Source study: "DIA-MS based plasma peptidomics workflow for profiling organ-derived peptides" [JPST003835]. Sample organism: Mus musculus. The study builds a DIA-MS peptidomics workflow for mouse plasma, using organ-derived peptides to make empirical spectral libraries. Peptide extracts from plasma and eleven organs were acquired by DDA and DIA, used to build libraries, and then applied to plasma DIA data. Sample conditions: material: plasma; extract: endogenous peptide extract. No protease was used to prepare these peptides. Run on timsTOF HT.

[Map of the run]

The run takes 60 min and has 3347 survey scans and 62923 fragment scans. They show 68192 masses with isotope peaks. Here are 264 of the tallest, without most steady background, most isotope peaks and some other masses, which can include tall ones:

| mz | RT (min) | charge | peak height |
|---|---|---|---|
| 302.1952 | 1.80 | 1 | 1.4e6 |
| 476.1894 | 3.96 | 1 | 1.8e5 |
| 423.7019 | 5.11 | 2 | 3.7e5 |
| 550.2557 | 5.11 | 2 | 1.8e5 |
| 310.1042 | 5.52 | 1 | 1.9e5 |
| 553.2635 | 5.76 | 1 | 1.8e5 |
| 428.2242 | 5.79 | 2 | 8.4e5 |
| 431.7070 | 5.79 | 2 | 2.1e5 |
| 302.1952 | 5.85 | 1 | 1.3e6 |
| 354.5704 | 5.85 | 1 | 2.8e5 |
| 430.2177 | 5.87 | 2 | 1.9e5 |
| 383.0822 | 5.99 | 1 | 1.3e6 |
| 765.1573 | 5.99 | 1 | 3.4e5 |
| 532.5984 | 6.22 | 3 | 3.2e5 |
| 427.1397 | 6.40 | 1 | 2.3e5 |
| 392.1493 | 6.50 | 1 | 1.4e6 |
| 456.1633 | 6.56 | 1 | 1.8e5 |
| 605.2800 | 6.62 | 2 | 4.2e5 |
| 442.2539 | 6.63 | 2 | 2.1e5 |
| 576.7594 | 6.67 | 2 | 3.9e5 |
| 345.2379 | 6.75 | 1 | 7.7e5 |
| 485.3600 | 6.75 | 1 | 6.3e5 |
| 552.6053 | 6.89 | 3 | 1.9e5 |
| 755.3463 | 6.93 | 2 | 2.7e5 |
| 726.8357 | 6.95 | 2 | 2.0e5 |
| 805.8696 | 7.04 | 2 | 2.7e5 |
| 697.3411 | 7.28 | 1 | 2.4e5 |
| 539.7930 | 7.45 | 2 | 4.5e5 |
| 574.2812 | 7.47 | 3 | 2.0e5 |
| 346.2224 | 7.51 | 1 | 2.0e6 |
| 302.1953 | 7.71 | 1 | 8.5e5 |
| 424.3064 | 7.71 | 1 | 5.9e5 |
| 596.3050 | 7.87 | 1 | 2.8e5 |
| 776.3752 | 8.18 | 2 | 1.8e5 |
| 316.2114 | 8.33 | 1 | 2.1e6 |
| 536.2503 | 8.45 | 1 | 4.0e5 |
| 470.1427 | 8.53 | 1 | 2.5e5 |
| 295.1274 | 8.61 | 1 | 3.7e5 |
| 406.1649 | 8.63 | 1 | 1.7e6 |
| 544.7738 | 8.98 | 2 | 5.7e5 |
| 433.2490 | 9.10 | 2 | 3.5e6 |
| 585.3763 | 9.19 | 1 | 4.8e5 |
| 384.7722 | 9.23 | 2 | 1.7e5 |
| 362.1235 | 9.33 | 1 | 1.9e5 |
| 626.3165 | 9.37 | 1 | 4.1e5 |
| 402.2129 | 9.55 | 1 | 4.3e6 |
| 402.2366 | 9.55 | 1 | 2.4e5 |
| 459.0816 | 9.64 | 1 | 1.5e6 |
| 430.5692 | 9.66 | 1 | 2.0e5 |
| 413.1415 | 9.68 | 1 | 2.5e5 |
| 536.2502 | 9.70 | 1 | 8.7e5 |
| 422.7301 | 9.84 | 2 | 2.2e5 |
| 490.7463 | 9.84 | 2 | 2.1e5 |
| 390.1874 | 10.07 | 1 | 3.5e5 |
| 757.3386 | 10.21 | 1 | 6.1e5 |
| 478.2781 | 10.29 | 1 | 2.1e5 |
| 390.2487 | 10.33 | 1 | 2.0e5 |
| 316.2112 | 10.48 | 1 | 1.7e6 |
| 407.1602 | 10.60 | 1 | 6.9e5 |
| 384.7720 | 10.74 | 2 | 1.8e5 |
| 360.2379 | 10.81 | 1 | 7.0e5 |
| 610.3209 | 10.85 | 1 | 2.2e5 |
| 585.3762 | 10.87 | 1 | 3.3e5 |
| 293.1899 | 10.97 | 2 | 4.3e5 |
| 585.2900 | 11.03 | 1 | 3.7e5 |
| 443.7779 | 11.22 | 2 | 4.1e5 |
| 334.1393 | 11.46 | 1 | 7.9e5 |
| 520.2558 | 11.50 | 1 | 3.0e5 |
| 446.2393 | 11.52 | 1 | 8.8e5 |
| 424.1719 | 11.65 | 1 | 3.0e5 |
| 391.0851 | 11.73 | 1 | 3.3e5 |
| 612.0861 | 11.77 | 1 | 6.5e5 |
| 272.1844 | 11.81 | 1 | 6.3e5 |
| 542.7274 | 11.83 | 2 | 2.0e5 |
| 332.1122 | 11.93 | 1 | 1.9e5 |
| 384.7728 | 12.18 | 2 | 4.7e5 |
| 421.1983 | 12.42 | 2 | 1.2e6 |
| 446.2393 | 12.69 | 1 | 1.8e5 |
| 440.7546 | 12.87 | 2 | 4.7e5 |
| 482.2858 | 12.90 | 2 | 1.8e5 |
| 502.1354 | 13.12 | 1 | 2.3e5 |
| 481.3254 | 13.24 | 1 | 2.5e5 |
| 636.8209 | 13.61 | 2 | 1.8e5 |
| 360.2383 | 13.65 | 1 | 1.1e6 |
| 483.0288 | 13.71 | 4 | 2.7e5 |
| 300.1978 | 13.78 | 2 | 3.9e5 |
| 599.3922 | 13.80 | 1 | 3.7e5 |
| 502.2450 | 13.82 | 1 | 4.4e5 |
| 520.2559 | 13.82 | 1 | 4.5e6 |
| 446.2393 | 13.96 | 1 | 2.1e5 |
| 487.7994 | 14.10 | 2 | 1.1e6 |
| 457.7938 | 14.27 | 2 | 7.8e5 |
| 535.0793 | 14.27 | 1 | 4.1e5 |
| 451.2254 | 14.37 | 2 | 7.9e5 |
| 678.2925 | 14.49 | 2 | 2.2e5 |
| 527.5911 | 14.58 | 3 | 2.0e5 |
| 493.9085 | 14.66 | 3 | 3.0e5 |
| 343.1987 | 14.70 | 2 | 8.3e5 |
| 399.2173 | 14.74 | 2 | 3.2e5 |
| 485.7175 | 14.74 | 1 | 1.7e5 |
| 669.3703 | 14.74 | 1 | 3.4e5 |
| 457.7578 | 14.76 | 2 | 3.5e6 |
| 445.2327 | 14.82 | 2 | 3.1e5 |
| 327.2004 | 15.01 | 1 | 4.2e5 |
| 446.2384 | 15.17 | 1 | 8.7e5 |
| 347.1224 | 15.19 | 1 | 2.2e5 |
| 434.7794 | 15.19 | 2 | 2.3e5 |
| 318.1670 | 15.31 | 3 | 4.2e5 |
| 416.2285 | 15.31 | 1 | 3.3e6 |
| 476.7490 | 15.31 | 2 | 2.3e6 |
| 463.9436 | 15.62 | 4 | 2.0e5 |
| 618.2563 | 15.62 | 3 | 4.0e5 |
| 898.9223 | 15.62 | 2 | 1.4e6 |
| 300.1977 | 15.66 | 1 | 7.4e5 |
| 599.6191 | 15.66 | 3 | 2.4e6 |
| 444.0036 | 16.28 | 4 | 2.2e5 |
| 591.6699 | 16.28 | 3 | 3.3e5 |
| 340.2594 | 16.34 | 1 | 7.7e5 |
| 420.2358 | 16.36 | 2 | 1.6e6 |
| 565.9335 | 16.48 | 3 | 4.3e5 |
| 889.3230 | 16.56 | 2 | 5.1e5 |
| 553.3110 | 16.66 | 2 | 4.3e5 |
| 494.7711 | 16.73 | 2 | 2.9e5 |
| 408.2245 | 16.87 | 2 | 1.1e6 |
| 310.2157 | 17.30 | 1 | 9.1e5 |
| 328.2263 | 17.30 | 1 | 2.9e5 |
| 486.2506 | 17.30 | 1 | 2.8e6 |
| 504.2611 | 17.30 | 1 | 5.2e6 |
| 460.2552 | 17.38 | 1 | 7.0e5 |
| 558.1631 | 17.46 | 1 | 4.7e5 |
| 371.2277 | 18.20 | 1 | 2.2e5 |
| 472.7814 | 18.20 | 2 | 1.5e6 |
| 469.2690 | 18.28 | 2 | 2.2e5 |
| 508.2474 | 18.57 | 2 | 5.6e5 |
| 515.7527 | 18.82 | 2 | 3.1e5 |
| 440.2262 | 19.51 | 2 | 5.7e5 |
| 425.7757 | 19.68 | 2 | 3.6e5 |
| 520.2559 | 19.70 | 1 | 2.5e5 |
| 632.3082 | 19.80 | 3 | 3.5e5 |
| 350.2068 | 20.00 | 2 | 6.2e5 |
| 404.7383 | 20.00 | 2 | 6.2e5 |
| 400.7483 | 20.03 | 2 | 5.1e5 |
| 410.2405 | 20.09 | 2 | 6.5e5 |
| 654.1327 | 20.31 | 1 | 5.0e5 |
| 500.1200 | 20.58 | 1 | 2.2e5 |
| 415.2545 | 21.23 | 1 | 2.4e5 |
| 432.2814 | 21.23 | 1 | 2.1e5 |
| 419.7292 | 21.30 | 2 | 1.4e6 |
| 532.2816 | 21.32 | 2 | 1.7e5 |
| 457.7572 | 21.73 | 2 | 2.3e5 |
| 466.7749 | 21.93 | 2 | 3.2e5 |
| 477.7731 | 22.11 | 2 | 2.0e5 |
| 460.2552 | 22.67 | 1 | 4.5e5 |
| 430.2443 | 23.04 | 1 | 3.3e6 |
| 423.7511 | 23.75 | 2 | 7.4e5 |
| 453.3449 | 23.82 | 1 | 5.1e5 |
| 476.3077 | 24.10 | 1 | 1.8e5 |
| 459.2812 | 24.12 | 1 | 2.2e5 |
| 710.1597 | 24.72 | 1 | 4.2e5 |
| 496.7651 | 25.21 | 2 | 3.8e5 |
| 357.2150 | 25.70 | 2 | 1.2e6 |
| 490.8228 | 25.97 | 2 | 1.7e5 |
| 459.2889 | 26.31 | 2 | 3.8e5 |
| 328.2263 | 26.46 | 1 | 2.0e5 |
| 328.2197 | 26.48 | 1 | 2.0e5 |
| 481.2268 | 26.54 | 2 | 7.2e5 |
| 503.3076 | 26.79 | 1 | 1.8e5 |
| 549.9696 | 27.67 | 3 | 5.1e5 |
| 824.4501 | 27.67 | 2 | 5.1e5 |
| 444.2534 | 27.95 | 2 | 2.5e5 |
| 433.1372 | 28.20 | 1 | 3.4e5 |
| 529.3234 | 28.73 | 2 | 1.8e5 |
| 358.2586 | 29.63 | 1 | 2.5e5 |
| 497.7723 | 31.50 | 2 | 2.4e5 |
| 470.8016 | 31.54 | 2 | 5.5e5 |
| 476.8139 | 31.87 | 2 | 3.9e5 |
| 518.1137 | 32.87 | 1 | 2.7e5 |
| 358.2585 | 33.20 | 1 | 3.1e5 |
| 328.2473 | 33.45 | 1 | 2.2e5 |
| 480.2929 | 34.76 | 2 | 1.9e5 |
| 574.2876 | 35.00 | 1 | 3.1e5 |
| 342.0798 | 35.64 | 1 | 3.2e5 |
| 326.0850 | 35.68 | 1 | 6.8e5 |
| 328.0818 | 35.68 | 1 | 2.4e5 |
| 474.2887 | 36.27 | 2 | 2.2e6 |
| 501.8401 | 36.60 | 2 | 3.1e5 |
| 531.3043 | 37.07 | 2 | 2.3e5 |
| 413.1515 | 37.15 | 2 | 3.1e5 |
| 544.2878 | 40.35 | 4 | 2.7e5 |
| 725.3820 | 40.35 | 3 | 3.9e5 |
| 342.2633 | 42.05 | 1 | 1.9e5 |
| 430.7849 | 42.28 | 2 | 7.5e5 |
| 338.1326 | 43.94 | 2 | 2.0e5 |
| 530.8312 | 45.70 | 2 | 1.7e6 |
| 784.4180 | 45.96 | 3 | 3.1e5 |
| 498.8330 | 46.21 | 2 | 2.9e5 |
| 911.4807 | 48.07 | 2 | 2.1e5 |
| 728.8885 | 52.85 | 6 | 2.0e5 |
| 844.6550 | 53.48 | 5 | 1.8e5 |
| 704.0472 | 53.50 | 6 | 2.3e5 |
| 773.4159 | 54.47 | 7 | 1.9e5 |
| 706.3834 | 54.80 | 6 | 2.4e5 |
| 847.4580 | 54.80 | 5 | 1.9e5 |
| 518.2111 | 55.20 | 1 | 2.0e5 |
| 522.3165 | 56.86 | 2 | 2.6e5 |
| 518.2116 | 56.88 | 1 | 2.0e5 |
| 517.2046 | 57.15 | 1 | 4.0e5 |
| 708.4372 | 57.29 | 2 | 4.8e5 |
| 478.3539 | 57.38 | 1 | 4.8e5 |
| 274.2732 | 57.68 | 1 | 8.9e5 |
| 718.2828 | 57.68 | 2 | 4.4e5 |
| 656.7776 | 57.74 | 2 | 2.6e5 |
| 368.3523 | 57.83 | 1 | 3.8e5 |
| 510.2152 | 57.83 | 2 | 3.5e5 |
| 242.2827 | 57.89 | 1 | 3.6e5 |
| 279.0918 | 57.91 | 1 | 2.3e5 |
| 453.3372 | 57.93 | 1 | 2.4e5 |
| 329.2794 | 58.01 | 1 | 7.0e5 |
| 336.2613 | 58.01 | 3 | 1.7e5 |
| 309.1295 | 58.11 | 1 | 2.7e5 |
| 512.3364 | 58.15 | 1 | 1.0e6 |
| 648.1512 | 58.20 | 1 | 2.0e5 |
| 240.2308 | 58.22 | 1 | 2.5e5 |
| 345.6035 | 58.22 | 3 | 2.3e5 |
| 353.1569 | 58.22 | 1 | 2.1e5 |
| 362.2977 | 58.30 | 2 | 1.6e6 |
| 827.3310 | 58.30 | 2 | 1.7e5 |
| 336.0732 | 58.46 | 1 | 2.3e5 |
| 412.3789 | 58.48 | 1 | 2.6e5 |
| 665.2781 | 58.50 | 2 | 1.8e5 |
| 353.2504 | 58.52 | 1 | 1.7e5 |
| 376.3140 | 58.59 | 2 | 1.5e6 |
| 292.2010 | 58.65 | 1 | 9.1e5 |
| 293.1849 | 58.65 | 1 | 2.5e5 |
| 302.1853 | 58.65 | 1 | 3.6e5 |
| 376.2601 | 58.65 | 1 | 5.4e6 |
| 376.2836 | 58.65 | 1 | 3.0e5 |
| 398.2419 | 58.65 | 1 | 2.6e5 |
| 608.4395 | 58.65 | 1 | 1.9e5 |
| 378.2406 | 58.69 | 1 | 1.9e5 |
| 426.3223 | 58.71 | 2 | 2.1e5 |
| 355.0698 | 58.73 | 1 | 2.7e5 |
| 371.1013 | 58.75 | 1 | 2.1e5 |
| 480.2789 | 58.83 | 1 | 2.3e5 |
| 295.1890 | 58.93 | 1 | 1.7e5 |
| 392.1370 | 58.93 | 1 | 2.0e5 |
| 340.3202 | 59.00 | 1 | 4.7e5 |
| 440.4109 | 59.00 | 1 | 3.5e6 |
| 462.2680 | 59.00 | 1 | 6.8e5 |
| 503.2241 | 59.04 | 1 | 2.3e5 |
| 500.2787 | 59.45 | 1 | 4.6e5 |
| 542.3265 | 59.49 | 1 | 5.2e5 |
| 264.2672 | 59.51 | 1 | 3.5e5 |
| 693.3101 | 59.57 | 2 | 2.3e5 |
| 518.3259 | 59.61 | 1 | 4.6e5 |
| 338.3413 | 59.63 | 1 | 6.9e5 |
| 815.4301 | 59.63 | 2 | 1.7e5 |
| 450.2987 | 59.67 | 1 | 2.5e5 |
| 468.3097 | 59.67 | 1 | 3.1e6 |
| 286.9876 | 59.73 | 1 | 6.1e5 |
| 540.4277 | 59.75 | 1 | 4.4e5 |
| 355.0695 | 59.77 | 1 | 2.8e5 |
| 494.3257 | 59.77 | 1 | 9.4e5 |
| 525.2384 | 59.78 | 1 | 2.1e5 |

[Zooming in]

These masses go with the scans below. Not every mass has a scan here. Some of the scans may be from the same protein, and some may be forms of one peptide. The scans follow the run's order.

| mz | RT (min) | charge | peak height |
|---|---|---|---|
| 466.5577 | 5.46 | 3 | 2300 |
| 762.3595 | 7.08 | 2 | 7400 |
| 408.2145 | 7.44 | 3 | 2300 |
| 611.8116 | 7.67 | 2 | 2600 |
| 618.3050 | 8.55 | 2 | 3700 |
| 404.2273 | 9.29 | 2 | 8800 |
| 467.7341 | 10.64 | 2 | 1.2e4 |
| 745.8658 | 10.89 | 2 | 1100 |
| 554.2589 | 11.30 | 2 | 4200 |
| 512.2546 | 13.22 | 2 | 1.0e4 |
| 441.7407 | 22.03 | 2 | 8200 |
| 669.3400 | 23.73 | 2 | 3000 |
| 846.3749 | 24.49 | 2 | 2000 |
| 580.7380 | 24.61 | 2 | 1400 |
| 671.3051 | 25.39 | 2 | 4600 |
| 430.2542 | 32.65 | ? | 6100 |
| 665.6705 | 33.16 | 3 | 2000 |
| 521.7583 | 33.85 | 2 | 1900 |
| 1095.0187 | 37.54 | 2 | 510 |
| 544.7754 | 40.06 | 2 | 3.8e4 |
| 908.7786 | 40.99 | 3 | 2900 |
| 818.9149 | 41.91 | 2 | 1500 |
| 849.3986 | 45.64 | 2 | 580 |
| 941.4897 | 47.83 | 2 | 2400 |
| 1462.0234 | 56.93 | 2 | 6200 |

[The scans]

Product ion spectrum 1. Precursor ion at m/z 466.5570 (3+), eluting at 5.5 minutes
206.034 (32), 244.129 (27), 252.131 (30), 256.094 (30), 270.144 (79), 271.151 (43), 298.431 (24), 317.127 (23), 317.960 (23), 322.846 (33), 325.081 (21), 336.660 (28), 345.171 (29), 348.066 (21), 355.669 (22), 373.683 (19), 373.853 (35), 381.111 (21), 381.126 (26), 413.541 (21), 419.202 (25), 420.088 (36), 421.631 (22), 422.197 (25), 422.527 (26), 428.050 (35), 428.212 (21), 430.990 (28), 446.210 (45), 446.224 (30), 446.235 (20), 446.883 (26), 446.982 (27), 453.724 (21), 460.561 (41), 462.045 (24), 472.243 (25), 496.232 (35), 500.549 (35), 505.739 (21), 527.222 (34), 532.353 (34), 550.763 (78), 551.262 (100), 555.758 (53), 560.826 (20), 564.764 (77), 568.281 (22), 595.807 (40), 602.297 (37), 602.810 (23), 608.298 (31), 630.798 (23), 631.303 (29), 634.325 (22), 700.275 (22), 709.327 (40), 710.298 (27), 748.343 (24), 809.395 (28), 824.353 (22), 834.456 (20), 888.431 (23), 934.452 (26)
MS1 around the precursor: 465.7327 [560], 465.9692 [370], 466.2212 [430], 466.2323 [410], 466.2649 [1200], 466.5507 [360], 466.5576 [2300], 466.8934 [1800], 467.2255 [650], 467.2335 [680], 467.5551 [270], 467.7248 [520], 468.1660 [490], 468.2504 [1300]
Assigned peaks: 270.144 [y3] | 336.660 [b7-NH3^2] | 345.171 [b7^2] | 373.683 [b8^2] | 428.212 [b5-H2O] | 446.210 [b5] | 460.561 [p-H2O^3] | 496.232 [b11^2] | 551.262 [y6] | 555.758 [b12-H2O^2] | 564.764 [b12^2] | 602.297 [y13^2] | 630.798 [y14^2] | 631.303 [y14^2 M+1] | 709.327 [y8] | 824.353 [y9] | 934.452 [b10]
Interpretation: HGPPGKDGTSGHPGP
Match confidence: almost certain, 99%
From: Collagen alpha-1(III) chain (Col3a1, P08121)

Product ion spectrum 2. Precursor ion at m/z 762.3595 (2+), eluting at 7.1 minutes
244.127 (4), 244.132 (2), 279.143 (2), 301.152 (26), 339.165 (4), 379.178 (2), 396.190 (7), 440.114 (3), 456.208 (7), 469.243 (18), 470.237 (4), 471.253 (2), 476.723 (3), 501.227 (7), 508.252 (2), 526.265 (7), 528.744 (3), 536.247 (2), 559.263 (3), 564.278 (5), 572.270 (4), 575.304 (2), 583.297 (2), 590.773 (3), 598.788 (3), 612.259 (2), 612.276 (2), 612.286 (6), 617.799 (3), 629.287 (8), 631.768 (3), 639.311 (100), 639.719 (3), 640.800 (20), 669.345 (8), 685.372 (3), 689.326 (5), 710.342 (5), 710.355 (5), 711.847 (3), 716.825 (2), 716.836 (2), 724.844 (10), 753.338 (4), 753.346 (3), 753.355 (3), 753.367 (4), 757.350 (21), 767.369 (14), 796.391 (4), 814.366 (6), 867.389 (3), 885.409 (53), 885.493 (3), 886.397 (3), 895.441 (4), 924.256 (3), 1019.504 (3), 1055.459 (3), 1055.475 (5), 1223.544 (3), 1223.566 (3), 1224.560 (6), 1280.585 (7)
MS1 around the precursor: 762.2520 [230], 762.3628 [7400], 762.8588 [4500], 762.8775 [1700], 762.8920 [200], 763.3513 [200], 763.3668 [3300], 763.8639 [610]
Assigned peaks: 244.127 [y3] | 301.152 [b3] | 469.243 [y6] | 526.265 [y7] | 612.286 [b13^2] | 640.800 [b14^2] | 710.342 [y9] | 724.844 [b16^2] | 753.355 [p-H2O^2] | 757.350 [b7] | 767.369 [y10] | 814.366 [b8] | 1055.475 [b11] | 1223.566 [b13] | 1280.585 [b14]
Interpretation: KGDRGENGSPGAPGAPG
Match confidence: more likely than not, 80%
Alternatives: KGDRGENGSPGAPGPAG, less likely, 15%
Two adjacent residues could be the other way round.
From: Collagen alpha-1(III) chain (Col3a1, P08121), if the peptide is right

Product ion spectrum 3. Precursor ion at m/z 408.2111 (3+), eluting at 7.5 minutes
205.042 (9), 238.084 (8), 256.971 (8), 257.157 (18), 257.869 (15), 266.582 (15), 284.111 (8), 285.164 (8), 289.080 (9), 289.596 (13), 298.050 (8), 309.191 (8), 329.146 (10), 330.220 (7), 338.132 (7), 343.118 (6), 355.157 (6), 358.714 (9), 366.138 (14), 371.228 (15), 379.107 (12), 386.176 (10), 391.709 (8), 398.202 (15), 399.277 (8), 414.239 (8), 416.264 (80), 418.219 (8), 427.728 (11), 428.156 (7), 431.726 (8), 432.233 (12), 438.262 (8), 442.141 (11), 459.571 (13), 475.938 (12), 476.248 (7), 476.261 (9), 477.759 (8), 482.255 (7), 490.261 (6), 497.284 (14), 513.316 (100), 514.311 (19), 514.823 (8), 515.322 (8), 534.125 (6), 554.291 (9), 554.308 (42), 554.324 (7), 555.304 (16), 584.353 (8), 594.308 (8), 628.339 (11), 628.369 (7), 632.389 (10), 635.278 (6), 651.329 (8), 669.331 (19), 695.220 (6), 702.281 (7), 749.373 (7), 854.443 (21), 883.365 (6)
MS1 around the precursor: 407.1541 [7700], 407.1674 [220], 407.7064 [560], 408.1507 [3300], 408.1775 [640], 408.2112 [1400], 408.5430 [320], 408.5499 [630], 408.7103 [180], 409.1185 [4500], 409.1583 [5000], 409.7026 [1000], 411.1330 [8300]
Assigned peaks: 355.157 [b8-NH3^2] | 427.728 [y9^2] | 476.248 [y10^2] | 490.261 [b10^2] | 497.284 [y5] | 554.291 [b6] | 554.308 [y6] | 651.329 [y7-H2O] | 669.331 [b7] | 854.443 [y9]
Interpretation: DGVPGKDGPRGPA
Match confidence: almost certain, 99%
From: Collagen alpha-1(III) chain (Col3a1, P08121)

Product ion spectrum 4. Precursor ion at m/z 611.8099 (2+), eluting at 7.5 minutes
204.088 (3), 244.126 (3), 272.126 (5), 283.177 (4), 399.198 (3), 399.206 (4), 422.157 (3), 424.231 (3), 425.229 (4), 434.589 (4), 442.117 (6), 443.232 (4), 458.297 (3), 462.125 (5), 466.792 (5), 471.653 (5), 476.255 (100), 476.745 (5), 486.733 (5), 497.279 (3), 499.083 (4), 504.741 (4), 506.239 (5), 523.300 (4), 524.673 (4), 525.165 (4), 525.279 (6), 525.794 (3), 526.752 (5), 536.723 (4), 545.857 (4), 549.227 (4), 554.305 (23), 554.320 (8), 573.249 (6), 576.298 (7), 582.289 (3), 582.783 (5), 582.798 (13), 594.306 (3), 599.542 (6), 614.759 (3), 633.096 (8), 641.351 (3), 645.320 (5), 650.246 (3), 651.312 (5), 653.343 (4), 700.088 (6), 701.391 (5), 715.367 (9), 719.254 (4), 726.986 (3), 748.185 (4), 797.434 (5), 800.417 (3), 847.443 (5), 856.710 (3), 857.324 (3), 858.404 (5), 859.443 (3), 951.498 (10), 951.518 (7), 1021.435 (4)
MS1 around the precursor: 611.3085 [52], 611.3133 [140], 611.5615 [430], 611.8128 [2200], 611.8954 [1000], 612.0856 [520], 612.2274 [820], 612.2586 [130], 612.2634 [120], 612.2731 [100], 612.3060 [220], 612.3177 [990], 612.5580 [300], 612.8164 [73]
The same neutral mass as scan 3, in a different charge state and at about the same time. Shared peaks include that scan's y5, y6 and y10^2.
Assigned peaks: 244.126 [y3] | 272.126 [b3] | 283.177 [int(PGK)] | 476.255 [y10^2] | 497.279 [y5] | 525.794 [y11^2] | 554.305 [y6] | 651.312 [b7-H2O] | 797.434 [y8] | 951.498 [y10]
Interpretation: DGVPGKDGPRGPA
Match confidence: almost certain, 98%
From: Collagen alpha-1(III) chain (Col3a1, P08121)

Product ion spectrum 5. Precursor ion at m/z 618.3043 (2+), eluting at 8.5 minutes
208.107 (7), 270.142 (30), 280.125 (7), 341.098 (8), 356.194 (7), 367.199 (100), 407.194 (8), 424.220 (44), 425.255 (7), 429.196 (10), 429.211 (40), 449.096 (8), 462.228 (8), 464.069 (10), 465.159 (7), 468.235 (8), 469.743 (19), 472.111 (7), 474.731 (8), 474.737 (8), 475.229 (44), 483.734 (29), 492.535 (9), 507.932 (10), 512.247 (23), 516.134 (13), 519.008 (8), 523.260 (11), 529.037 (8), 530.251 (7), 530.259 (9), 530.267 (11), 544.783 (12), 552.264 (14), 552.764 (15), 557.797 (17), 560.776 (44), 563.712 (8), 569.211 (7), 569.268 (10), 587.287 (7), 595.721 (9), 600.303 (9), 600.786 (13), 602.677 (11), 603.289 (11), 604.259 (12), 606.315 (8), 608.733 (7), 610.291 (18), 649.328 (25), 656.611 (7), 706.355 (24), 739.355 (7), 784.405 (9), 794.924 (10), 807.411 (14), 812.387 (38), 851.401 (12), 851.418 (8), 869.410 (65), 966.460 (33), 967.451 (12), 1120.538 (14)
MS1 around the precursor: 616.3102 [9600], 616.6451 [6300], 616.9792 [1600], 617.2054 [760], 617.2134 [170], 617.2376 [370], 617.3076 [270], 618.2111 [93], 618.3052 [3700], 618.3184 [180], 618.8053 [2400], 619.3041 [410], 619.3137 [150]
Assigned peaks: 270.142 [y3] | 367.199 [y4] | 424.220 [y5] | 429.211 [b4] | 474.731 [b10-H2O^2] | 475.229 [b10-NH3^2] | 483.734 [b10^2] | 512.247 [b5-H2O] | 523.260 [b11-H2O^2] | 530.259 [b5] | 552.264 [b12-NH3^2] | 552.764 [b12-NH3^2 M+1] | 560.776 [b12^2] | 569.268 [b6-H2O] | 587.287 [b6] | 649.328 [y7] | 706.355 [y8] | 807.411 [y9] | 812.387 [b8] | 851.401 [b9-H2O] | 869.410 [b9] | 966.460 [b10] | 1120.538 [b12]
Interpretation: KNGETGPQGPPGP
Match confidence: almost certain, 99%
From: Collagen alpha-1(III) chain (Col3a1, P08121)

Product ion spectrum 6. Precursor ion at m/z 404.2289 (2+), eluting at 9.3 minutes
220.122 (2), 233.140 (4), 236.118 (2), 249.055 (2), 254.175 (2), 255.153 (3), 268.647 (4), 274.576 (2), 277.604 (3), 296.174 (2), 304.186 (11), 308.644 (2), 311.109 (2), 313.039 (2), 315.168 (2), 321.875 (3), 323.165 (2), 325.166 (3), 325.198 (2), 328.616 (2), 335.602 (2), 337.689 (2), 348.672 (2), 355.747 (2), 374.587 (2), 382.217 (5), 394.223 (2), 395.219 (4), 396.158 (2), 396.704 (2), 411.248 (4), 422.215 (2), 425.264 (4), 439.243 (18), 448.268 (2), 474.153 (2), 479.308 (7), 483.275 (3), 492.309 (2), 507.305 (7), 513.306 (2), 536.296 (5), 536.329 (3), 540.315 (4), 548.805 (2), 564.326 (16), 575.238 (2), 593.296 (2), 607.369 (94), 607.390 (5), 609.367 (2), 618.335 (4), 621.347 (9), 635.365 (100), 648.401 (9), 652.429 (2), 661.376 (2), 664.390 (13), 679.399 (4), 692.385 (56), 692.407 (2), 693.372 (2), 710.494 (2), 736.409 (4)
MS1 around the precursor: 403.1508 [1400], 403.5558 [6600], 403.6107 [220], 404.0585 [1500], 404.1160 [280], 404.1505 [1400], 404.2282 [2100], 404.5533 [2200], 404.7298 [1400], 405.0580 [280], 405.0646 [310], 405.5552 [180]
Assigned peaks: 220.122 [b5^2] | 268.647 [b6^2] | 337.689 [b8-H2O^2] | 382.217 [b4] | 395.219 [p-H2O^2] | 411.248 [a5] | 422.215 [b5-NH3] | 439.243 [b5] | 507.305 [int(PRGPV)] | 536.296 [b6] | 564.326 [int(PRGPVG)] | 607.369 [a7] | 618.335 [b7-NH3] | 635.365 [b7] | 664.390 [a8] | 679.399 [y7] | 692.385 [b8] | 736.409 [y8]
Interpretation: AGPRGPVGP
Match confidence: almost certain, 99%
From: Collagen alpha-1(III) chain (Col3a1, P08121)

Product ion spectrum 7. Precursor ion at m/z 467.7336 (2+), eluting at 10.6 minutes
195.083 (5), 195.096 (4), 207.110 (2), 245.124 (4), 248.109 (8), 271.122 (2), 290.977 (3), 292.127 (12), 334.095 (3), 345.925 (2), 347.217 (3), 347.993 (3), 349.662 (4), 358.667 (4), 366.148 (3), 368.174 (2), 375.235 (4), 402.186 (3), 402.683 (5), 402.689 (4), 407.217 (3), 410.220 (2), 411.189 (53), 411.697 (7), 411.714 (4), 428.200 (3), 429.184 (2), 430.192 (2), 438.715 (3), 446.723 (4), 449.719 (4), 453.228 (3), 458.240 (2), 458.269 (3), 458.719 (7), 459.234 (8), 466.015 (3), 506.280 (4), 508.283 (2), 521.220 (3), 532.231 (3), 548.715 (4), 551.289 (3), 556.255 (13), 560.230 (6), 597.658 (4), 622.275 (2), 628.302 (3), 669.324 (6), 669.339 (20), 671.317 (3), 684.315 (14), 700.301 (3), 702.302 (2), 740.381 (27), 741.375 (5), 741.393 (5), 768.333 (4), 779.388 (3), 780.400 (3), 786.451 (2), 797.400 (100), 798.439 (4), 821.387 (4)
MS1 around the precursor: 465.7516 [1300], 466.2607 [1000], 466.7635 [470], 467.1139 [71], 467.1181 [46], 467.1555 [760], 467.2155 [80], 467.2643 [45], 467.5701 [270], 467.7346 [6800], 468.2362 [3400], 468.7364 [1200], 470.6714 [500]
Assigned peaks: 245.124 [y4-NH3^2] | 292.127 [int(GAY)] | 349.662 [b6-H2O^2] | 358.667 [b6^2] | 366.148 [int(AYM)] | 375.235 [y3] | 402.186 [b7^2] | 429.184 [b4] | 458.719 [p-H2O^2] | 506.280 [y4] | 560.230 [b5] | 669.339 [y5] | 740.381 [y6] | 779.388 [y7-H2O] | 797.400 [y7]
Interpretation: HGAYMRSL
Match confidence: almost certain, 99%
From: Fructose-2,6-bisphosphatase TIGAR (Tigar, Q8BZA9)

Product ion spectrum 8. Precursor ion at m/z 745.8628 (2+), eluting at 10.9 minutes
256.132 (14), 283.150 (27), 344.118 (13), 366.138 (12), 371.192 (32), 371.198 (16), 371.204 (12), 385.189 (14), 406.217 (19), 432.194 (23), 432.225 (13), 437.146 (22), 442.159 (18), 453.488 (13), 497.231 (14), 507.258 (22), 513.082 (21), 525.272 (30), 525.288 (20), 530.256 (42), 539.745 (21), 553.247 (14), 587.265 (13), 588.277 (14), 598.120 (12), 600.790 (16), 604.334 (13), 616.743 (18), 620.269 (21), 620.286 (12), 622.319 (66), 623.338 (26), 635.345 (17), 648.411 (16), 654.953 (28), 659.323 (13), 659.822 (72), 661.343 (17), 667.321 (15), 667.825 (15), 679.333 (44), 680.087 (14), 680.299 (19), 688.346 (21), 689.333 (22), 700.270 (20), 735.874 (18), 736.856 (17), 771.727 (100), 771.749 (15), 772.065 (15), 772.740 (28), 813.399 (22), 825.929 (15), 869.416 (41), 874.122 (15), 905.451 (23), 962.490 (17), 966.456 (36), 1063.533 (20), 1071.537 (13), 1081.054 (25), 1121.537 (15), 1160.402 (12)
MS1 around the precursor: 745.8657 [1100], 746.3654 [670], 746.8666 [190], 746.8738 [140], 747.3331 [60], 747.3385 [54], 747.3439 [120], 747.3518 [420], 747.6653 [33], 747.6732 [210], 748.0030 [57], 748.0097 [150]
Against scan 5, the neutral mass is about 255.12 Da heavier. The peaks in common include that scan's b5, b9 and b10. Moved by the same mass, divided by the ion's charge: scan 5's b12^2 to 688.346 (b15^2 here), y3 to 525.272 (y6 here), y4 to 622.319 (y7 here), y5 to 679.333 (y8 here).
Assigned peaks: 256.132 [y3-H2O] | 371.192 [y4] | 507.258 [y6-H2O] | 525.272 [y6] | 530.256 [b5] | 600.790 [b13-NH3^2] | 622.319 [y7] | 659.822 [b14^2] | 661.343 [y8-H2O] | 679.333 [y8] | 688.346 [b15^2] | 736.856 [p-H2O^2] | 869.416 [b9] | 966.456 [b10] | 1063.533 [b11]
Interpretation: KNGETGPQGPPGPTGP
Match confidence: almost certain, 99%
From: Collagen alpha-1(III) chain (Col3a1, P08121)

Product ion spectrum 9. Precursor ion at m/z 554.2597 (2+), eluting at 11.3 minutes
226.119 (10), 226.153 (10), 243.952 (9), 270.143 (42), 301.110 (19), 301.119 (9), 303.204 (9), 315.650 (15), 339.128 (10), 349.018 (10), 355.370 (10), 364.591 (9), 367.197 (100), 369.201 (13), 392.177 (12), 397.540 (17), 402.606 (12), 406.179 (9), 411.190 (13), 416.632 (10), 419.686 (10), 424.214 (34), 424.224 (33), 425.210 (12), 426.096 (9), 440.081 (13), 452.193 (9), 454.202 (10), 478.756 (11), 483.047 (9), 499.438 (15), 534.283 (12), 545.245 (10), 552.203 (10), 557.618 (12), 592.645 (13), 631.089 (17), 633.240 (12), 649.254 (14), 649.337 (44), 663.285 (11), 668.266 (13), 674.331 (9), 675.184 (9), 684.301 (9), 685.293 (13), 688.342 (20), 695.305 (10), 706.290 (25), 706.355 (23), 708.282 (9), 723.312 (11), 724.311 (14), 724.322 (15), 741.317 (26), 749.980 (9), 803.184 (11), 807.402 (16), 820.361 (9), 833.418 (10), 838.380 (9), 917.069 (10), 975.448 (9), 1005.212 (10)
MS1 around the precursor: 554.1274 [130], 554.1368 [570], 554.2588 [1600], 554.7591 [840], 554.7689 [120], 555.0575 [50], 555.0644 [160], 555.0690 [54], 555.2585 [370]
Against scan 5, the neutral mass is about 128.09 Da lighter. Shared peaks include scan 5's y3, y4, y5, y7, y8 and y9. Moved by the same mass: that scan's b8 to 684.301 (b7 here), b9 to 741.317 (b8 here), b10 to 838.380 (b9 here).
Assigned peaks: 270.143 [y3] | 301.110 [b3] | 367.197 [y4] | 424.224 [y5] | 545.245 [p-H2O^2] | 649.337 [y7] | 684.301 [b7] | 706.355 [y8] | 723.312 [b8-H2O] | 741.317 [b8] | 807.402 [y9] | 820.361 [b9-H2O] | 838.380 [b9] | 975.448 [y11-H2O]
Interpretation: NGETGPQGPPGP
Match confidence: almost certain, 99%
From: Collagen alpha-1(III) chain (Col3a1, P08121)

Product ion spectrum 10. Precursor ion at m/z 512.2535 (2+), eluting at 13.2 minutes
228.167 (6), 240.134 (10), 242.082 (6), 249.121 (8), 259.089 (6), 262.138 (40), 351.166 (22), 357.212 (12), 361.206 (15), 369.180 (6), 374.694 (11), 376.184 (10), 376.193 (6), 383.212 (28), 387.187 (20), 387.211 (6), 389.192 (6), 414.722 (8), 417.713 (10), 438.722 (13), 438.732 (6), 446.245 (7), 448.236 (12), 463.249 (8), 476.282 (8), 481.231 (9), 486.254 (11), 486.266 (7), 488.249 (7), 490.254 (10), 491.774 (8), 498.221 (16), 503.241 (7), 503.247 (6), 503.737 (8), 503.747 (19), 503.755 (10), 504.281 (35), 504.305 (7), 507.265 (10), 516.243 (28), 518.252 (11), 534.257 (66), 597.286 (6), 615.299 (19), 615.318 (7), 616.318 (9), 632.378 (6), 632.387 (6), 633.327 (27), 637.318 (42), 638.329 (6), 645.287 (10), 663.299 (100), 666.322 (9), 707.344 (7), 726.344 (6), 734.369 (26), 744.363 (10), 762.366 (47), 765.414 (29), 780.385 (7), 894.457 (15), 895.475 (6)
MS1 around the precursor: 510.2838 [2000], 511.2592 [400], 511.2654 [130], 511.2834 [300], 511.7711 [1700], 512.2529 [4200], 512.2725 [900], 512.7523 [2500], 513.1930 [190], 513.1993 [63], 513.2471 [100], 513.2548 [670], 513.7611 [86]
Assigned peaks: 259.089 [b2] | 262.138 [y2] | 357.212 [int(EVK)] | 361.206 [y3] | 369.180 [b3-H2O] | 374.694 [y6-NH3^2] | 376.184 [int(FEV)] | 383.212 [y6^2] | 387.187 [b3] | 438.732 [y7-H2O^2] | 490.254 [y4] | 503.247 [p-H2O^2] | 503.737 [p-NH3^2] | 504.281 [int(KFEV)] | 516.243 [b4-H2O] | 534.257 [b4] | 637.318 [y5] | 645.287 [b5-H2O] | 663.299 [b5] | 734.369 [a6] | 744.363 [b6-H2O] | 762.366 [b6] | 765.414 [y6] | 894.457 [y7]
Interpretation: (+42.01)-SEKFEVKD
Match confidence: almost certain, 99%
From: Galectin-2 (Lgals2, Q9CQW5)

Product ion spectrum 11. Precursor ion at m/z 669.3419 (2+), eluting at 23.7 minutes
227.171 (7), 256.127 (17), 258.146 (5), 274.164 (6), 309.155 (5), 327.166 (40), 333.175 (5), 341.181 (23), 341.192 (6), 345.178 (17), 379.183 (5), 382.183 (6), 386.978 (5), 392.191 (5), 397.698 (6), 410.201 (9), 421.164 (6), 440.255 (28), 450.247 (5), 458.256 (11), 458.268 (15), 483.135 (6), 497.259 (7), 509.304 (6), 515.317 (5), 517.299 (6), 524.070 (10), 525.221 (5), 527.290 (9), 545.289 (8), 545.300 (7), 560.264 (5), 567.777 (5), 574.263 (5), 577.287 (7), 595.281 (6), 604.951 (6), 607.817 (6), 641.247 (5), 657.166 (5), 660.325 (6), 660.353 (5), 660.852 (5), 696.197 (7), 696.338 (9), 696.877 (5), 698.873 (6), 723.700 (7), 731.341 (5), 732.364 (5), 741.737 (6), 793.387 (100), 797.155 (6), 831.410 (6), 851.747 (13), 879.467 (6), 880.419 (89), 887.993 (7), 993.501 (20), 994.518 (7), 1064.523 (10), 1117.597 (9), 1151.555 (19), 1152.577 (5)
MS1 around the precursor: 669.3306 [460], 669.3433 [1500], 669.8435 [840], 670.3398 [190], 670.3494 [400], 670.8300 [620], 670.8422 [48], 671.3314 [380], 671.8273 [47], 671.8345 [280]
Assigned peaks: 256.127 [b3-H2O] | 258.146 [int(VSA)] | 327.166 [b4-H2O] | 345.178 [b4] | 421.164 [y4-H2O] | 440.255 [b5-H2O] | 450.247 [b9^2] | 458.256 [b5] | 497.259 [y9^2] | 517.299 [a6] | 527.290 [b6-H2O] | 545.289 [b6] | 567.777 [y11-NH3^2] | 595.281 [y5] | 607.817 [b12-H2O^2] | 660.325 [p-H2O^2] | 696.338 [y6] | 793.387 [y7] | 880.419 [y8] | 993.501 [y9] | 1064.523 [y10] | 1117.597 [b11] | 1151.555 [y11]
Interpretation: SVSALSPTRFADS
Match confidence: almost certain, 99%
From: Cytochrome P450 4A10 (Cyp4a10, O88833)

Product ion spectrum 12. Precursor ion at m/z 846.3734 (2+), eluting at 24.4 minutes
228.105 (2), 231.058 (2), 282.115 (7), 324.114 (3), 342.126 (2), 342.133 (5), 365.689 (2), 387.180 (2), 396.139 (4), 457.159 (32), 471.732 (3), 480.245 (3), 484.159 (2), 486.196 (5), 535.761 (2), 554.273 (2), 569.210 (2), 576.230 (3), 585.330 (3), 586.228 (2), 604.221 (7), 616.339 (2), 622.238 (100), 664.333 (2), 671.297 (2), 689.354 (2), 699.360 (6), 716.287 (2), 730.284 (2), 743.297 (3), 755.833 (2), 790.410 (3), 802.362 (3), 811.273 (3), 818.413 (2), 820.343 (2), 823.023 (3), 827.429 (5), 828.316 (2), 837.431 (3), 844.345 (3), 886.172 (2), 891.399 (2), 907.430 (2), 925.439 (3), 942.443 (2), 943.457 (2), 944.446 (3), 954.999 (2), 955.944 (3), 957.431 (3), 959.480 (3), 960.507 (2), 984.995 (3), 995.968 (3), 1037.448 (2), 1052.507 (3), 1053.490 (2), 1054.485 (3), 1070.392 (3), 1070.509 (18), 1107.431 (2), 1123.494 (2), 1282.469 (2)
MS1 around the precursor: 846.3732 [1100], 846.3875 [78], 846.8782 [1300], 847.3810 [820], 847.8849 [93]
Assigned peaks: 396.139 [y3] | 457.159 [int(PEDD)] | 486.196 [int(QNQD)] | 585.330 [b5] | 604.221 [y5-H2O] | 622.238 [y5] | 699.360 [b6] | 827.429 [b7] | 925.439 [b8-NH3] | 942.443 [b8] | 1052.507 [b9-H2O] | 1053.490 [b9-NH3] | 1054.485 [b9-NH3 M+1] | 1070.509 [b9] | 1107.431 [y9]
Interpretation: ILTEQNQDQPEDDF
Match confidence: highly likely, 90%
From: Serglycin (Srgn, P13609)

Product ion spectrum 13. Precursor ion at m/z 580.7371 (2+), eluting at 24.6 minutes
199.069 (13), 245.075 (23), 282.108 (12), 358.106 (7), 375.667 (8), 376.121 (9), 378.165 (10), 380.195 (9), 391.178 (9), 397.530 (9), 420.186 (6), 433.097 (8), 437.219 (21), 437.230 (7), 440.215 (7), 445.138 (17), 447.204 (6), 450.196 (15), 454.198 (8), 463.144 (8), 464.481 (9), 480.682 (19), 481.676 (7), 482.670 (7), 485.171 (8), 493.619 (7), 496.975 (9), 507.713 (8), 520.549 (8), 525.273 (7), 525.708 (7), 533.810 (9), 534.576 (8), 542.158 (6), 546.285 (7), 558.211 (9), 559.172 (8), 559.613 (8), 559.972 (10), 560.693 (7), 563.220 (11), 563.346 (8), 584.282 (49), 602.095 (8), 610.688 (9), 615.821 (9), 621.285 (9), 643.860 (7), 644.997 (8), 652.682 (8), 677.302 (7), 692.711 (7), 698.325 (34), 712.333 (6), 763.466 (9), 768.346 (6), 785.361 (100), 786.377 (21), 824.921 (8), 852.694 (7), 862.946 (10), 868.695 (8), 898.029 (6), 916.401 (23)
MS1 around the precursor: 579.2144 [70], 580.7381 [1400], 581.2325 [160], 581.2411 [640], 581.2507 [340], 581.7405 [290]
Assigned peaks: 245.075 [b2] | 358.106 [b3-H2O] | 376.121 [b3] | 420.186 [y3-NH3] | 437.219 [y3] | 445.138 [b4-H2O] | 450.196 [y7-NH3^2] | 463.144 [b4] | 559.172 [b5-H2O] | 584.282 [y4] | 698.325 [y5] | 785.361 [y6] | 916.401 [y7]
Interpretation: EDMSNFDRF
Match confidence: almost certain, 99%
From: Prostaglandin E synthase 3 (Ptges3, Q9R0Q7)

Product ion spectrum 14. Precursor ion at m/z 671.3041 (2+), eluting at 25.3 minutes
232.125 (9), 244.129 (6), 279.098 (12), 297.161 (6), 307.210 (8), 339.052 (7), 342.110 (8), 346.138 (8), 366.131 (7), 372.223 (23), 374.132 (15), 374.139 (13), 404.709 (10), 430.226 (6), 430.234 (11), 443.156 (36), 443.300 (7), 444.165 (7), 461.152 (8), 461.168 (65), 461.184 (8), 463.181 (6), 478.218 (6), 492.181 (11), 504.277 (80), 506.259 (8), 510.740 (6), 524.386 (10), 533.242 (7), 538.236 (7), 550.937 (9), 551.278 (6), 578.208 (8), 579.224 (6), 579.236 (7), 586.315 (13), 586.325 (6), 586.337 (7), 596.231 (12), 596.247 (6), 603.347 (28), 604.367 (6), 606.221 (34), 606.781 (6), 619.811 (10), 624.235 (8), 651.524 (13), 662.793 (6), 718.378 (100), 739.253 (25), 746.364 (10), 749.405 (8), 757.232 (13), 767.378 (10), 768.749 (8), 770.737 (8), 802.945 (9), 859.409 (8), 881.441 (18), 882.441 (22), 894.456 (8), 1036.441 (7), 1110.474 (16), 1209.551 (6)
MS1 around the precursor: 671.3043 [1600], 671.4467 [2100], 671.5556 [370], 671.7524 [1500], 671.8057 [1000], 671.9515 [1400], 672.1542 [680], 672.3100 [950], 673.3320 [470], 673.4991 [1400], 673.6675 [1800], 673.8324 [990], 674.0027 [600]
Assigned peaks: 232.125 [y3] | 244.129 [y6-NH3^2] | 279.098 [int(YD)] | 346.138 [a3] | 366.131 [int(DSY)] | 372.223 [int(VKSG)] | 374.132 [b3] | 443.156 [b4-H2O] | 461.168 [b4] | 504.277 [y6] | 506.259 [int(YDVK)] | 533.242 [y11-H2O^2] | 586.315 [y7-NH3] | 596.231 [a5] | 603.347 [y7] | 606.221 [b5-H2O] | 606.781 [y12-H2O^2] | 624.235 [b5] | 662.793 [p-NH3^2] | 718.378 [y8] | 739.253 [b6] | 881.441 [y9] | 1036.441 [b9-NH3] | 1110.474 [b10] | 1209.551 [b11]
Interpretation: (-17.03)-QFDSYDVKSGVGG
Match confidence: almost certain, 99%
From: Collagen alpha-1(III) chain (Col3a1, P08121)

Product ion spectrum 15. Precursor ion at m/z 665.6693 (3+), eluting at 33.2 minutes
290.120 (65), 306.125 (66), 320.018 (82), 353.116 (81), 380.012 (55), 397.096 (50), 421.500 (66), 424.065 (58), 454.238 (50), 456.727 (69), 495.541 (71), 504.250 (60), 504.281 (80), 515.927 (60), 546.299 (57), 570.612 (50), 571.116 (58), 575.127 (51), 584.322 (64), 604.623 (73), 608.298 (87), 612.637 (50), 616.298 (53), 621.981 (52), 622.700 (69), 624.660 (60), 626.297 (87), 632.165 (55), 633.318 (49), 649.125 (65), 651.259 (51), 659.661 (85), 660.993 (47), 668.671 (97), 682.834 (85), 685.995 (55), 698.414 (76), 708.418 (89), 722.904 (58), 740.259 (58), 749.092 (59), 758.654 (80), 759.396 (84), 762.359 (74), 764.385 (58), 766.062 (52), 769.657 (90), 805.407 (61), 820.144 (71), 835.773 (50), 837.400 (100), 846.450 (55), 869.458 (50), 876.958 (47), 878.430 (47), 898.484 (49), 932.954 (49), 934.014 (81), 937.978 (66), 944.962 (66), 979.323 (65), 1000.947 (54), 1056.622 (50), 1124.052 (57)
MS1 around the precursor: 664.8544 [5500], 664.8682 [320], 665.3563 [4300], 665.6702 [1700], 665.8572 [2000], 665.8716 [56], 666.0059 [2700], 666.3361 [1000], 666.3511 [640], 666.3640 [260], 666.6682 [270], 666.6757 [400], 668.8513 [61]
Assigned peaks: 504.250 [y5] | 608.298 [b10-NH3^2] | 659.661 [p-H2O^3] | 762.359 [b6]
Interpretation: (+42.01)-SEKFEVKDLNMKPGMSL
Match confidence: about even, 60%
From: Galectin-2 (Lgals2, Q9CQW5), if the peptide is right

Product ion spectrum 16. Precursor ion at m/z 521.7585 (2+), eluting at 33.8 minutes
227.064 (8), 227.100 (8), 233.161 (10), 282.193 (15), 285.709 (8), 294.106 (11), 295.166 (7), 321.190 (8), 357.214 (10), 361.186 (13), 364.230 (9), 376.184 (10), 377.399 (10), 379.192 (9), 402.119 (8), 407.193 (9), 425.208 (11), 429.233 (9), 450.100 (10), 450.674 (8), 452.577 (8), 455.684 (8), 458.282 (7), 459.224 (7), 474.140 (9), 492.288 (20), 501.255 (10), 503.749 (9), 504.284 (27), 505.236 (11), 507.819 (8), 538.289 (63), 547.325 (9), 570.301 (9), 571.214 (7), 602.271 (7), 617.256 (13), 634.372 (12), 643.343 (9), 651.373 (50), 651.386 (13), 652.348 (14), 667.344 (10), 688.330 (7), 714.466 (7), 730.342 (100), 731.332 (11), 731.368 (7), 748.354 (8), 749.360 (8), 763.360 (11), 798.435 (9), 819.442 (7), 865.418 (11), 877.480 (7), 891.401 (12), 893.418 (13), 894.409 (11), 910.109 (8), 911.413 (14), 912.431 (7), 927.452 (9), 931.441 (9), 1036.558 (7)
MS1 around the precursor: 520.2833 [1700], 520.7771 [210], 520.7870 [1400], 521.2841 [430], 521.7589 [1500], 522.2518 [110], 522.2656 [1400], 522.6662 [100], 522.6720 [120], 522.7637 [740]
Assigned peaks: 227.064 [b2-H2O] | 295.166 [y2] | 357.214 [int(LKD)] | 407.193 [int(KDY)] | 504.284 [int(DFLK)] | 538.289 [y4] | 651.373 [y5] | 730.342 [b6-H2O] | 731.332 [b6-NH3] | 748.354 [b6] | 798.435 [y6] | 911.413 [b7]
Interpretation: EDFLKDYI
Match confidence: almost certain, 99%
From: Probable ATP-dependent RNA helicase DDX5 (Ddx5, Q61656)

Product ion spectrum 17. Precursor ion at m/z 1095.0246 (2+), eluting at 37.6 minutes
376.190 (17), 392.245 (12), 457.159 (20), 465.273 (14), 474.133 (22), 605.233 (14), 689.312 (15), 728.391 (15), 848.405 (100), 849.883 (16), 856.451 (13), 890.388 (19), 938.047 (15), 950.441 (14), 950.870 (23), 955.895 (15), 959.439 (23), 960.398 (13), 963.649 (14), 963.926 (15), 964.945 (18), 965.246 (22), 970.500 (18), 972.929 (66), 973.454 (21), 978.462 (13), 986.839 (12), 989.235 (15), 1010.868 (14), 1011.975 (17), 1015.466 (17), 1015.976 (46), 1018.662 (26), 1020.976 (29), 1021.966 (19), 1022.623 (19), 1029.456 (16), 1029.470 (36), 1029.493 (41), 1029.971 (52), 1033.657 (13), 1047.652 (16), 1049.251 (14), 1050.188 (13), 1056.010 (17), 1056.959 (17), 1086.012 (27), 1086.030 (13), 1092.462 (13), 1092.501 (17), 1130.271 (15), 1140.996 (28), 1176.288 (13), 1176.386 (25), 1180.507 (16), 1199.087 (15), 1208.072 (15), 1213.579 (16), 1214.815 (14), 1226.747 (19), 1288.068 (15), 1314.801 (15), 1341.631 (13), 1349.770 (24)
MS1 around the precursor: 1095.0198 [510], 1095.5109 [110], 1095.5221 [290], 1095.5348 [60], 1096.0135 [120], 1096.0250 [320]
Assigned peaks: 457.159 [int(PEDD)] | 728.391 [b6] | 848.405 [y7] | 856.451 [b7] | 890.388 [b15-H2O^2] | 959.439 [y8-NH3] | 963.926 [b16-H2O^2] | 970.500 [b8] | 972.929 [b16^2] | 1029.470 [b17^2] | 1029.971 [b17^2 M+1] | 1086.012 [p-H2O^2] | 1213.579 [b10] | 1341.631 [b11]
Interpretation: DRILTEQNQDQPEDDFII
Match confidence: highly likely, 90%
From: Serglycin (Srgn, P13609)

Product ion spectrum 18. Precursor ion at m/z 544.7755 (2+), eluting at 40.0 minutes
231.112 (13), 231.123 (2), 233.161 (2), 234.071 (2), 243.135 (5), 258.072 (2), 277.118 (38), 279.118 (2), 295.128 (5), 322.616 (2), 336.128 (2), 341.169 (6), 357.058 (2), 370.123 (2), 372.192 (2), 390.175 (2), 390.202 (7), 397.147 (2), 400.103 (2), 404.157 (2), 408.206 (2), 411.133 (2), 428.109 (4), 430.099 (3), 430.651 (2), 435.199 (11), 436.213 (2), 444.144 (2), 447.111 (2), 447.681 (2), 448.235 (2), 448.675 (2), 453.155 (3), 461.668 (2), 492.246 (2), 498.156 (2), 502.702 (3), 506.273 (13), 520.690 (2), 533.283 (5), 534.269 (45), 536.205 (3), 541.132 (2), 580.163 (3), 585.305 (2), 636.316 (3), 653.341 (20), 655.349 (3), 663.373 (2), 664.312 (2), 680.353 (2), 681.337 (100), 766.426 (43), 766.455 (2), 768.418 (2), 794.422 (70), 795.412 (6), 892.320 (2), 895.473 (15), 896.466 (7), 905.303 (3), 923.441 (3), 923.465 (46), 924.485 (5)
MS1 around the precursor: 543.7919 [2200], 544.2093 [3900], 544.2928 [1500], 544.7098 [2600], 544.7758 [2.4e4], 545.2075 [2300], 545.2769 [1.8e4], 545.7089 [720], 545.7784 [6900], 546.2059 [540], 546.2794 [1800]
Assigned peaks: 243.135 [int(IE)] | 277.118 [y2-H2O] | 295.128 [y2] | 341.169 [b5^2] | 390.202 [y3-H2O] | 435.199 [b3] | 506.273 [a4] | 534.269 [b4] | 653.341 [a5] | 664.312 [b5-NH3] | 681.337 [b5] | 766.426 [a6] | 794.422 [b6] | 895.473 [a7] | 923.465 [b7]
Interpretation: RDYVFIEF
Match confidence: almost certain, 99%
From: Prostaglandin E synthase 3 (Ptges3, Q9R0Q7)

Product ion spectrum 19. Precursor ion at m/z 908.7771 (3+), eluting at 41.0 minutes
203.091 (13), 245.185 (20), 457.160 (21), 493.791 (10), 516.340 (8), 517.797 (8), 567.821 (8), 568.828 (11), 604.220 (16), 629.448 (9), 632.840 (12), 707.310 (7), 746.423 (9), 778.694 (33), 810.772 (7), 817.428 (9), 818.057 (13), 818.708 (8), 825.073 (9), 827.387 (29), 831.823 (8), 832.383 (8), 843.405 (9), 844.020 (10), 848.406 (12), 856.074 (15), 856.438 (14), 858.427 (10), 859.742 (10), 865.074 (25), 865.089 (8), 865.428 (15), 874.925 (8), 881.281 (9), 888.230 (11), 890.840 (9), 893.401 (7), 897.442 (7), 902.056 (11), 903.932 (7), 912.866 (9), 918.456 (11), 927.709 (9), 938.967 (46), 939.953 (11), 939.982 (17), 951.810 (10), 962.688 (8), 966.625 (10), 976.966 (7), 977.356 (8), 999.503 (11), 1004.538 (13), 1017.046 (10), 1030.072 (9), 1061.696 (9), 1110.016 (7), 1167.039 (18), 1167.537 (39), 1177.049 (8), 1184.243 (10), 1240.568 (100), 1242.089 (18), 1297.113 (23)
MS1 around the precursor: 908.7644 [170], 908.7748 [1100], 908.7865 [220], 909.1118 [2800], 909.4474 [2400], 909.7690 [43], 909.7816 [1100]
Relative to scan 17, this peptide measures about 535.27 Da heavier. Recurring here: that scan's y7. Shifted by that mass, divided by the ion's charge: that scan's b16^2 to 1240.568 (b20^2 here), b17^2 to 1297.113 (b21^2 here).
Assigned peaks: 245.185 [y2] | 457.160 [int(PEDD)] | 567.821 [b9^2] | 817.428 [b13^2] | 848.406 [y7] | 874.925 [b14^2] | 938.967 [b15^2] | 1167.039 [b19^2] | 1167.537 [b19^2 M+1] | 1240.568 [b20^2] | 1297.113 [b21^2]
Interpretation: YKPFDRILTEQNQDQPEDDFII
Match confidence: highly likely, 90%
From: Serglycin (Srgn, P13609)

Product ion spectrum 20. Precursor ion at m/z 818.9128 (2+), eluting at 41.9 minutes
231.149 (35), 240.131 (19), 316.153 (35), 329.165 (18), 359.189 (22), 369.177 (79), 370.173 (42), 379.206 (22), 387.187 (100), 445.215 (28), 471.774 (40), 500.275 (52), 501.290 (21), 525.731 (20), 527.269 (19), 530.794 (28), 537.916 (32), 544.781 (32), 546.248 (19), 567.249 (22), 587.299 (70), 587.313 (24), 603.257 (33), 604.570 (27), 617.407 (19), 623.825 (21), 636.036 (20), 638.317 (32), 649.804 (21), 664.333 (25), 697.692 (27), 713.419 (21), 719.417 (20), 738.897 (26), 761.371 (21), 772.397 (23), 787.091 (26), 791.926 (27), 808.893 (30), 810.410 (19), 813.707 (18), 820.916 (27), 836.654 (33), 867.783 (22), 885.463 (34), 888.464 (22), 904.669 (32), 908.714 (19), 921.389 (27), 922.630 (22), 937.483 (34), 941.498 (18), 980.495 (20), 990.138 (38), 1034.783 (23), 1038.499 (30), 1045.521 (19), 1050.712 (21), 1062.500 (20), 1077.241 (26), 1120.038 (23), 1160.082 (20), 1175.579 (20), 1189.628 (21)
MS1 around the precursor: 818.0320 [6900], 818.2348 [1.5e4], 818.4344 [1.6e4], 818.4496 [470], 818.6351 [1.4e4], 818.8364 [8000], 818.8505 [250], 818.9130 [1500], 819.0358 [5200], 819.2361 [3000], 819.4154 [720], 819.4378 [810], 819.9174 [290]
Assigned peaks: 316.153 [b3] | 359.189 [a4] | 369.177 [b4-H2O] | 387.187 [b4] | 500.275 [b5] | 544.781 [b10^2] | 587.299 [b6] | 772.397 [b15-H2O^2] | 810.410 [p-NH3^2] | 941.498 [b9]
Interpretation: (+42.01)-SVSALSPTRFADSLSG
Match confidence: highly likely, 90%
From: Cytochrome P450 4A10 (Cyp4a10, O88833)

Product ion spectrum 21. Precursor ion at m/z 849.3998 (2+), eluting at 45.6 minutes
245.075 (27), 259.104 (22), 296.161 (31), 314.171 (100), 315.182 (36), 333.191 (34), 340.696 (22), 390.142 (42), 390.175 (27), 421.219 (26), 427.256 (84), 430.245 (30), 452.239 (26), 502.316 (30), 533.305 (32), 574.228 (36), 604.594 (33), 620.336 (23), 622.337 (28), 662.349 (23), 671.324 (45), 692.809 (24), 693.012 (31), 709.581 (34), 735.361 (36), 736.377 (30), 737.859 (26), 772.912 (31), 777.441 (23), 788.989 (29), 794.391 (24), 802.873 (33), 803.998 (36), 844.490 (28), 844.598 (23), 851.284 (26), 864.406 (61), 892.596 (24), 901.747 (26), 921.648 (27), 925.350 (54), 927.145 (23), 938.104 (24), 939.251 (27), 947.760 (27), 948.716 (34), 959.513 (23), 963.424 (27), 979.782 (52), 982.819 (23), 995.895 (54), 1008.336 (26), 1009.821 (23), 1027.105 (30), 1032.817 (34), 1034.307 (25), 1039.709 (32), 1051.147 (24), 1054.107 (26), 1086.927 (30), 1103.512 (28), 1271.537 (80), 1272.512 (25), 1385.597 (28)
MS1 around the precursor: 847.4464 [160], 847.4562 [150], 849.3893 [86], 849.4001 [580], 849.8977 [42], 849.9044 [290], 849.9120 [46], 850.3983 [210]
Assigned peaks: 296.161 [b3-H2O] | 314.171 [b3] | 315.182 [y3-H2O] | 333.191 [y3] | 427.256 [b4] | 533.305 [y5] | 620.336 [y6] | 671.324 [b6] | 692.809 [y12^2] | 735.361 [y7] | 864.406 [y8] | 963.424 [b8] | 1271.537 [y11]
Interpretation: (+42.01)-ASILDEYEDSLSRSA
Match confidence: almost certain, 99%
From: Vacuolar protein sorting-associated protein 18 homolog (Vps18, Q8R307)

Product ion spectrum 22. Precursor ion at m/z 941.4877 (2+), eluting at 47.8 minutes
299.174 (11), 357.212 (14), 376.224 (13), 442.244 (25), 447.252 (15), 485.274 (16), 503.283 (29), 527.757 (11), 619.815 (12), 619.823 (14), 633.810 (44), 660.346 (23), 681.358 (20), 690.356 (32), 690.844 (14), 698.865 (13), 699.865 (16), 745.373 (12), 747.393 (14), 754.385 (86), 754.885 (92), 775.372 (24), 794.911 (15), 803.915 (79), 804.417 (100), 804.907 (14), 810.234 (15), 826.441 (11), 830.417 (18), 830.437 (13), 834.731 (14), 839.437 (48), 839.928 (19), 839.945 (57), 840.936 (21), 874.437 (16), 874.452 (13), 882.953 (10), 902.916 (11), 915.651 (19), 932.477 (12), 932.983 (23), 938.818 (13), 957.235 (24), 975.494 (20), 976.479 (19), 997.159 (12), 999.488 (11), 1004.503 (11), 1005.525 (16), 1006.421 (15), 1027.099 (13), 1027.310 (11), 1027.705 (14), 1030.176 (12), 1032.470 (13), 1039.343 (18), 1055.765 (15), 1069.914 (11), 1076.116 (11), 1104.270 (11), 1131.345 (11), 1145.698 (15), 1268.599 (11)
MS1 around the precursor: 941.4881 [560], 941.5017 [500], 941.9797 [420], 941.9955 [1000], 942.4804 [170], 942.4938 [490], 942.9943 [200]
Assigned peaks: 299.174 [int(QVA)] | 357.212 [y4-H2O] | 442.244 [b4] | 485.274 [y5-H2O] | 503.283 [y5] | 633.810 [b12^2] | 660.346 [b6] | 681.358 [b13-H2O^2] | 690.356 [b13^2] | 745.373 [b14-H2O^2] | 754.385 [b14^2] | 754.885 [b14^2 M+1] | 775.372 [b7] | 794.911 [b15-H2O^2] | 803.915 [b15^2] | 804.417 [b15^2 M+1] | 830.437 [b16-H2O^2] | 839.437 [b16^2] | 839.945 [b16^2 M+1] | 840.936 [y16-NH3^2] | 874.437 [b17-NH3^2] | 882.953 [b17^2] | 932.477 [p-H2O^2] | 932.983 [p-NH3^2] | 975.494 [b9]
Interpretation: SPTRFADSLSGFLQVASV
Match confidence: almost certain, 99%
From: Cytochrome P450 4A10 (Cyp4a10, O88833)

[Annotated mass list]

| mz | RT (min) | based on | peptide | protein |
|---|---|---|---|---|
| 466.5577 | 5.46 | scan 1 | HGPPGKDGTSGHPGP | Col3a1 |
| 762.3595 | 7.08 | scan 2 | KGDRGENGSPGAPGAPG (uncertain) | Col3a1, if the peptide is right |
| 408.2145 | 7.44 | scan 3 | DGVPGKDGPRGPA | Col3a1 |
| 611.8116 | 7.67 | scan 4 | DGVPGKDGPRGPA | Col3a1 |
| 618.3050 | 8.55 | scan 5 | KNGETGPQGPPGP | Col3a1 |
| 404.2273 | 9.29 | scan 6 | AGPRGPVGP | Col3a1 |
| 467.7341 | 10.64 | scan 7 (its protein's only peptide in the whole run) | HGAYMRSL | Tigar (rests on one peptide) |
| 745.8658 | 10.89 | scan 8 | KNGETGPQGPPGPTGP | Col3a1 |
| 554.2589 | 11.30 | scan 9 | NGETGPQGPPGP | Col3a1 |
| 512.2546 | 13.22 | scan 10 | (+42.01)-SEKFEVKD | Lgals2 |
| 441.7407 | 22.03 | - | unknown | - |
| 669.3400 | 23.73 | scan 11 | SVSALSPTRFADS | Cyp4a10 |
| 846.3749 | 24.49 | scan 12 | ILTEQNQDQPEDDF | Srgn |
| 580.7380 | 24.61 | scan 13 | EDMSNFDRF | Ptges3 |
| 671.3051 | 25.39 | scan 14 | (-17.03)-QFDSYDVKSGVGG | Col3a1 |
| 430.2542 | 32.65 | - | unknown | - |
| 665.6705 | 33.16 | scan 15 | (+42.01)-SEKFEVKDLNMKPGMSL (uncertain) | Lgals2, if the peptide is right |
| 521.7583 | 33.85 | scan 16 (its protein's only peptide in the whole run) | EDFLKDYI | Ddx5 (rests on one peptide) |
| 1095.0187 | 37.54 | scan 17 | DRILTEQNQDQPEDDFII | Srgn |
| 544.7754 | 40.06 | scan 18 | RDYVFIEF | Ptges3 |
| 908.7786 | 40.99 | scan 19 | YKPFDRILTEQNQDQPEDDFII | Srgn |
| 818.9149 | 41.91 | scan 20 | (+42.01)-SVSALSPTRFADSLSG | Cyp4a10 |
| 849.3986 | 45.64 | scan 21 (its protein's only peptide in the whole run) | (+42.01)-ASILDEYEDSLSRSA | Vps18 (rests on one peptide) |
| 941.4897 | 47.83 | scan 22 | SPTRFADSLSGFLQVASV | Cyp4a10 |
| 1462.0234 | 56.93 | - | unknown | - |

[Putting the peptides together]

- Scans 1, 3, 4, 5, 6, 8, 9 and 14: 7 peptides of Collagen alpha-1(III) chain (Col3a1, P08121). These scans cover residues 155-167, 609-624, 751-763 and 1135-1158 of its 1464 residues. Scan 2 may belong here too.
- Scans 11, 20 and 22: 3 peptides of Cytochrome P450 4A10 (Cyp4a10, O88833). These scans cover residues 2-24 of its 509 residues.
- Scans 12, 17 and 19: 3 peptides of Serglycin (Srgn, P13609). These scans cover residues 131-152 of its 152 residues.
- Scans 13 and 18: 2 peptides of Prostaglandin E synthase 3 (Ptges3, Q9R0Q7). These scans cover residues 12-19 and 115-123 of its 160 residues.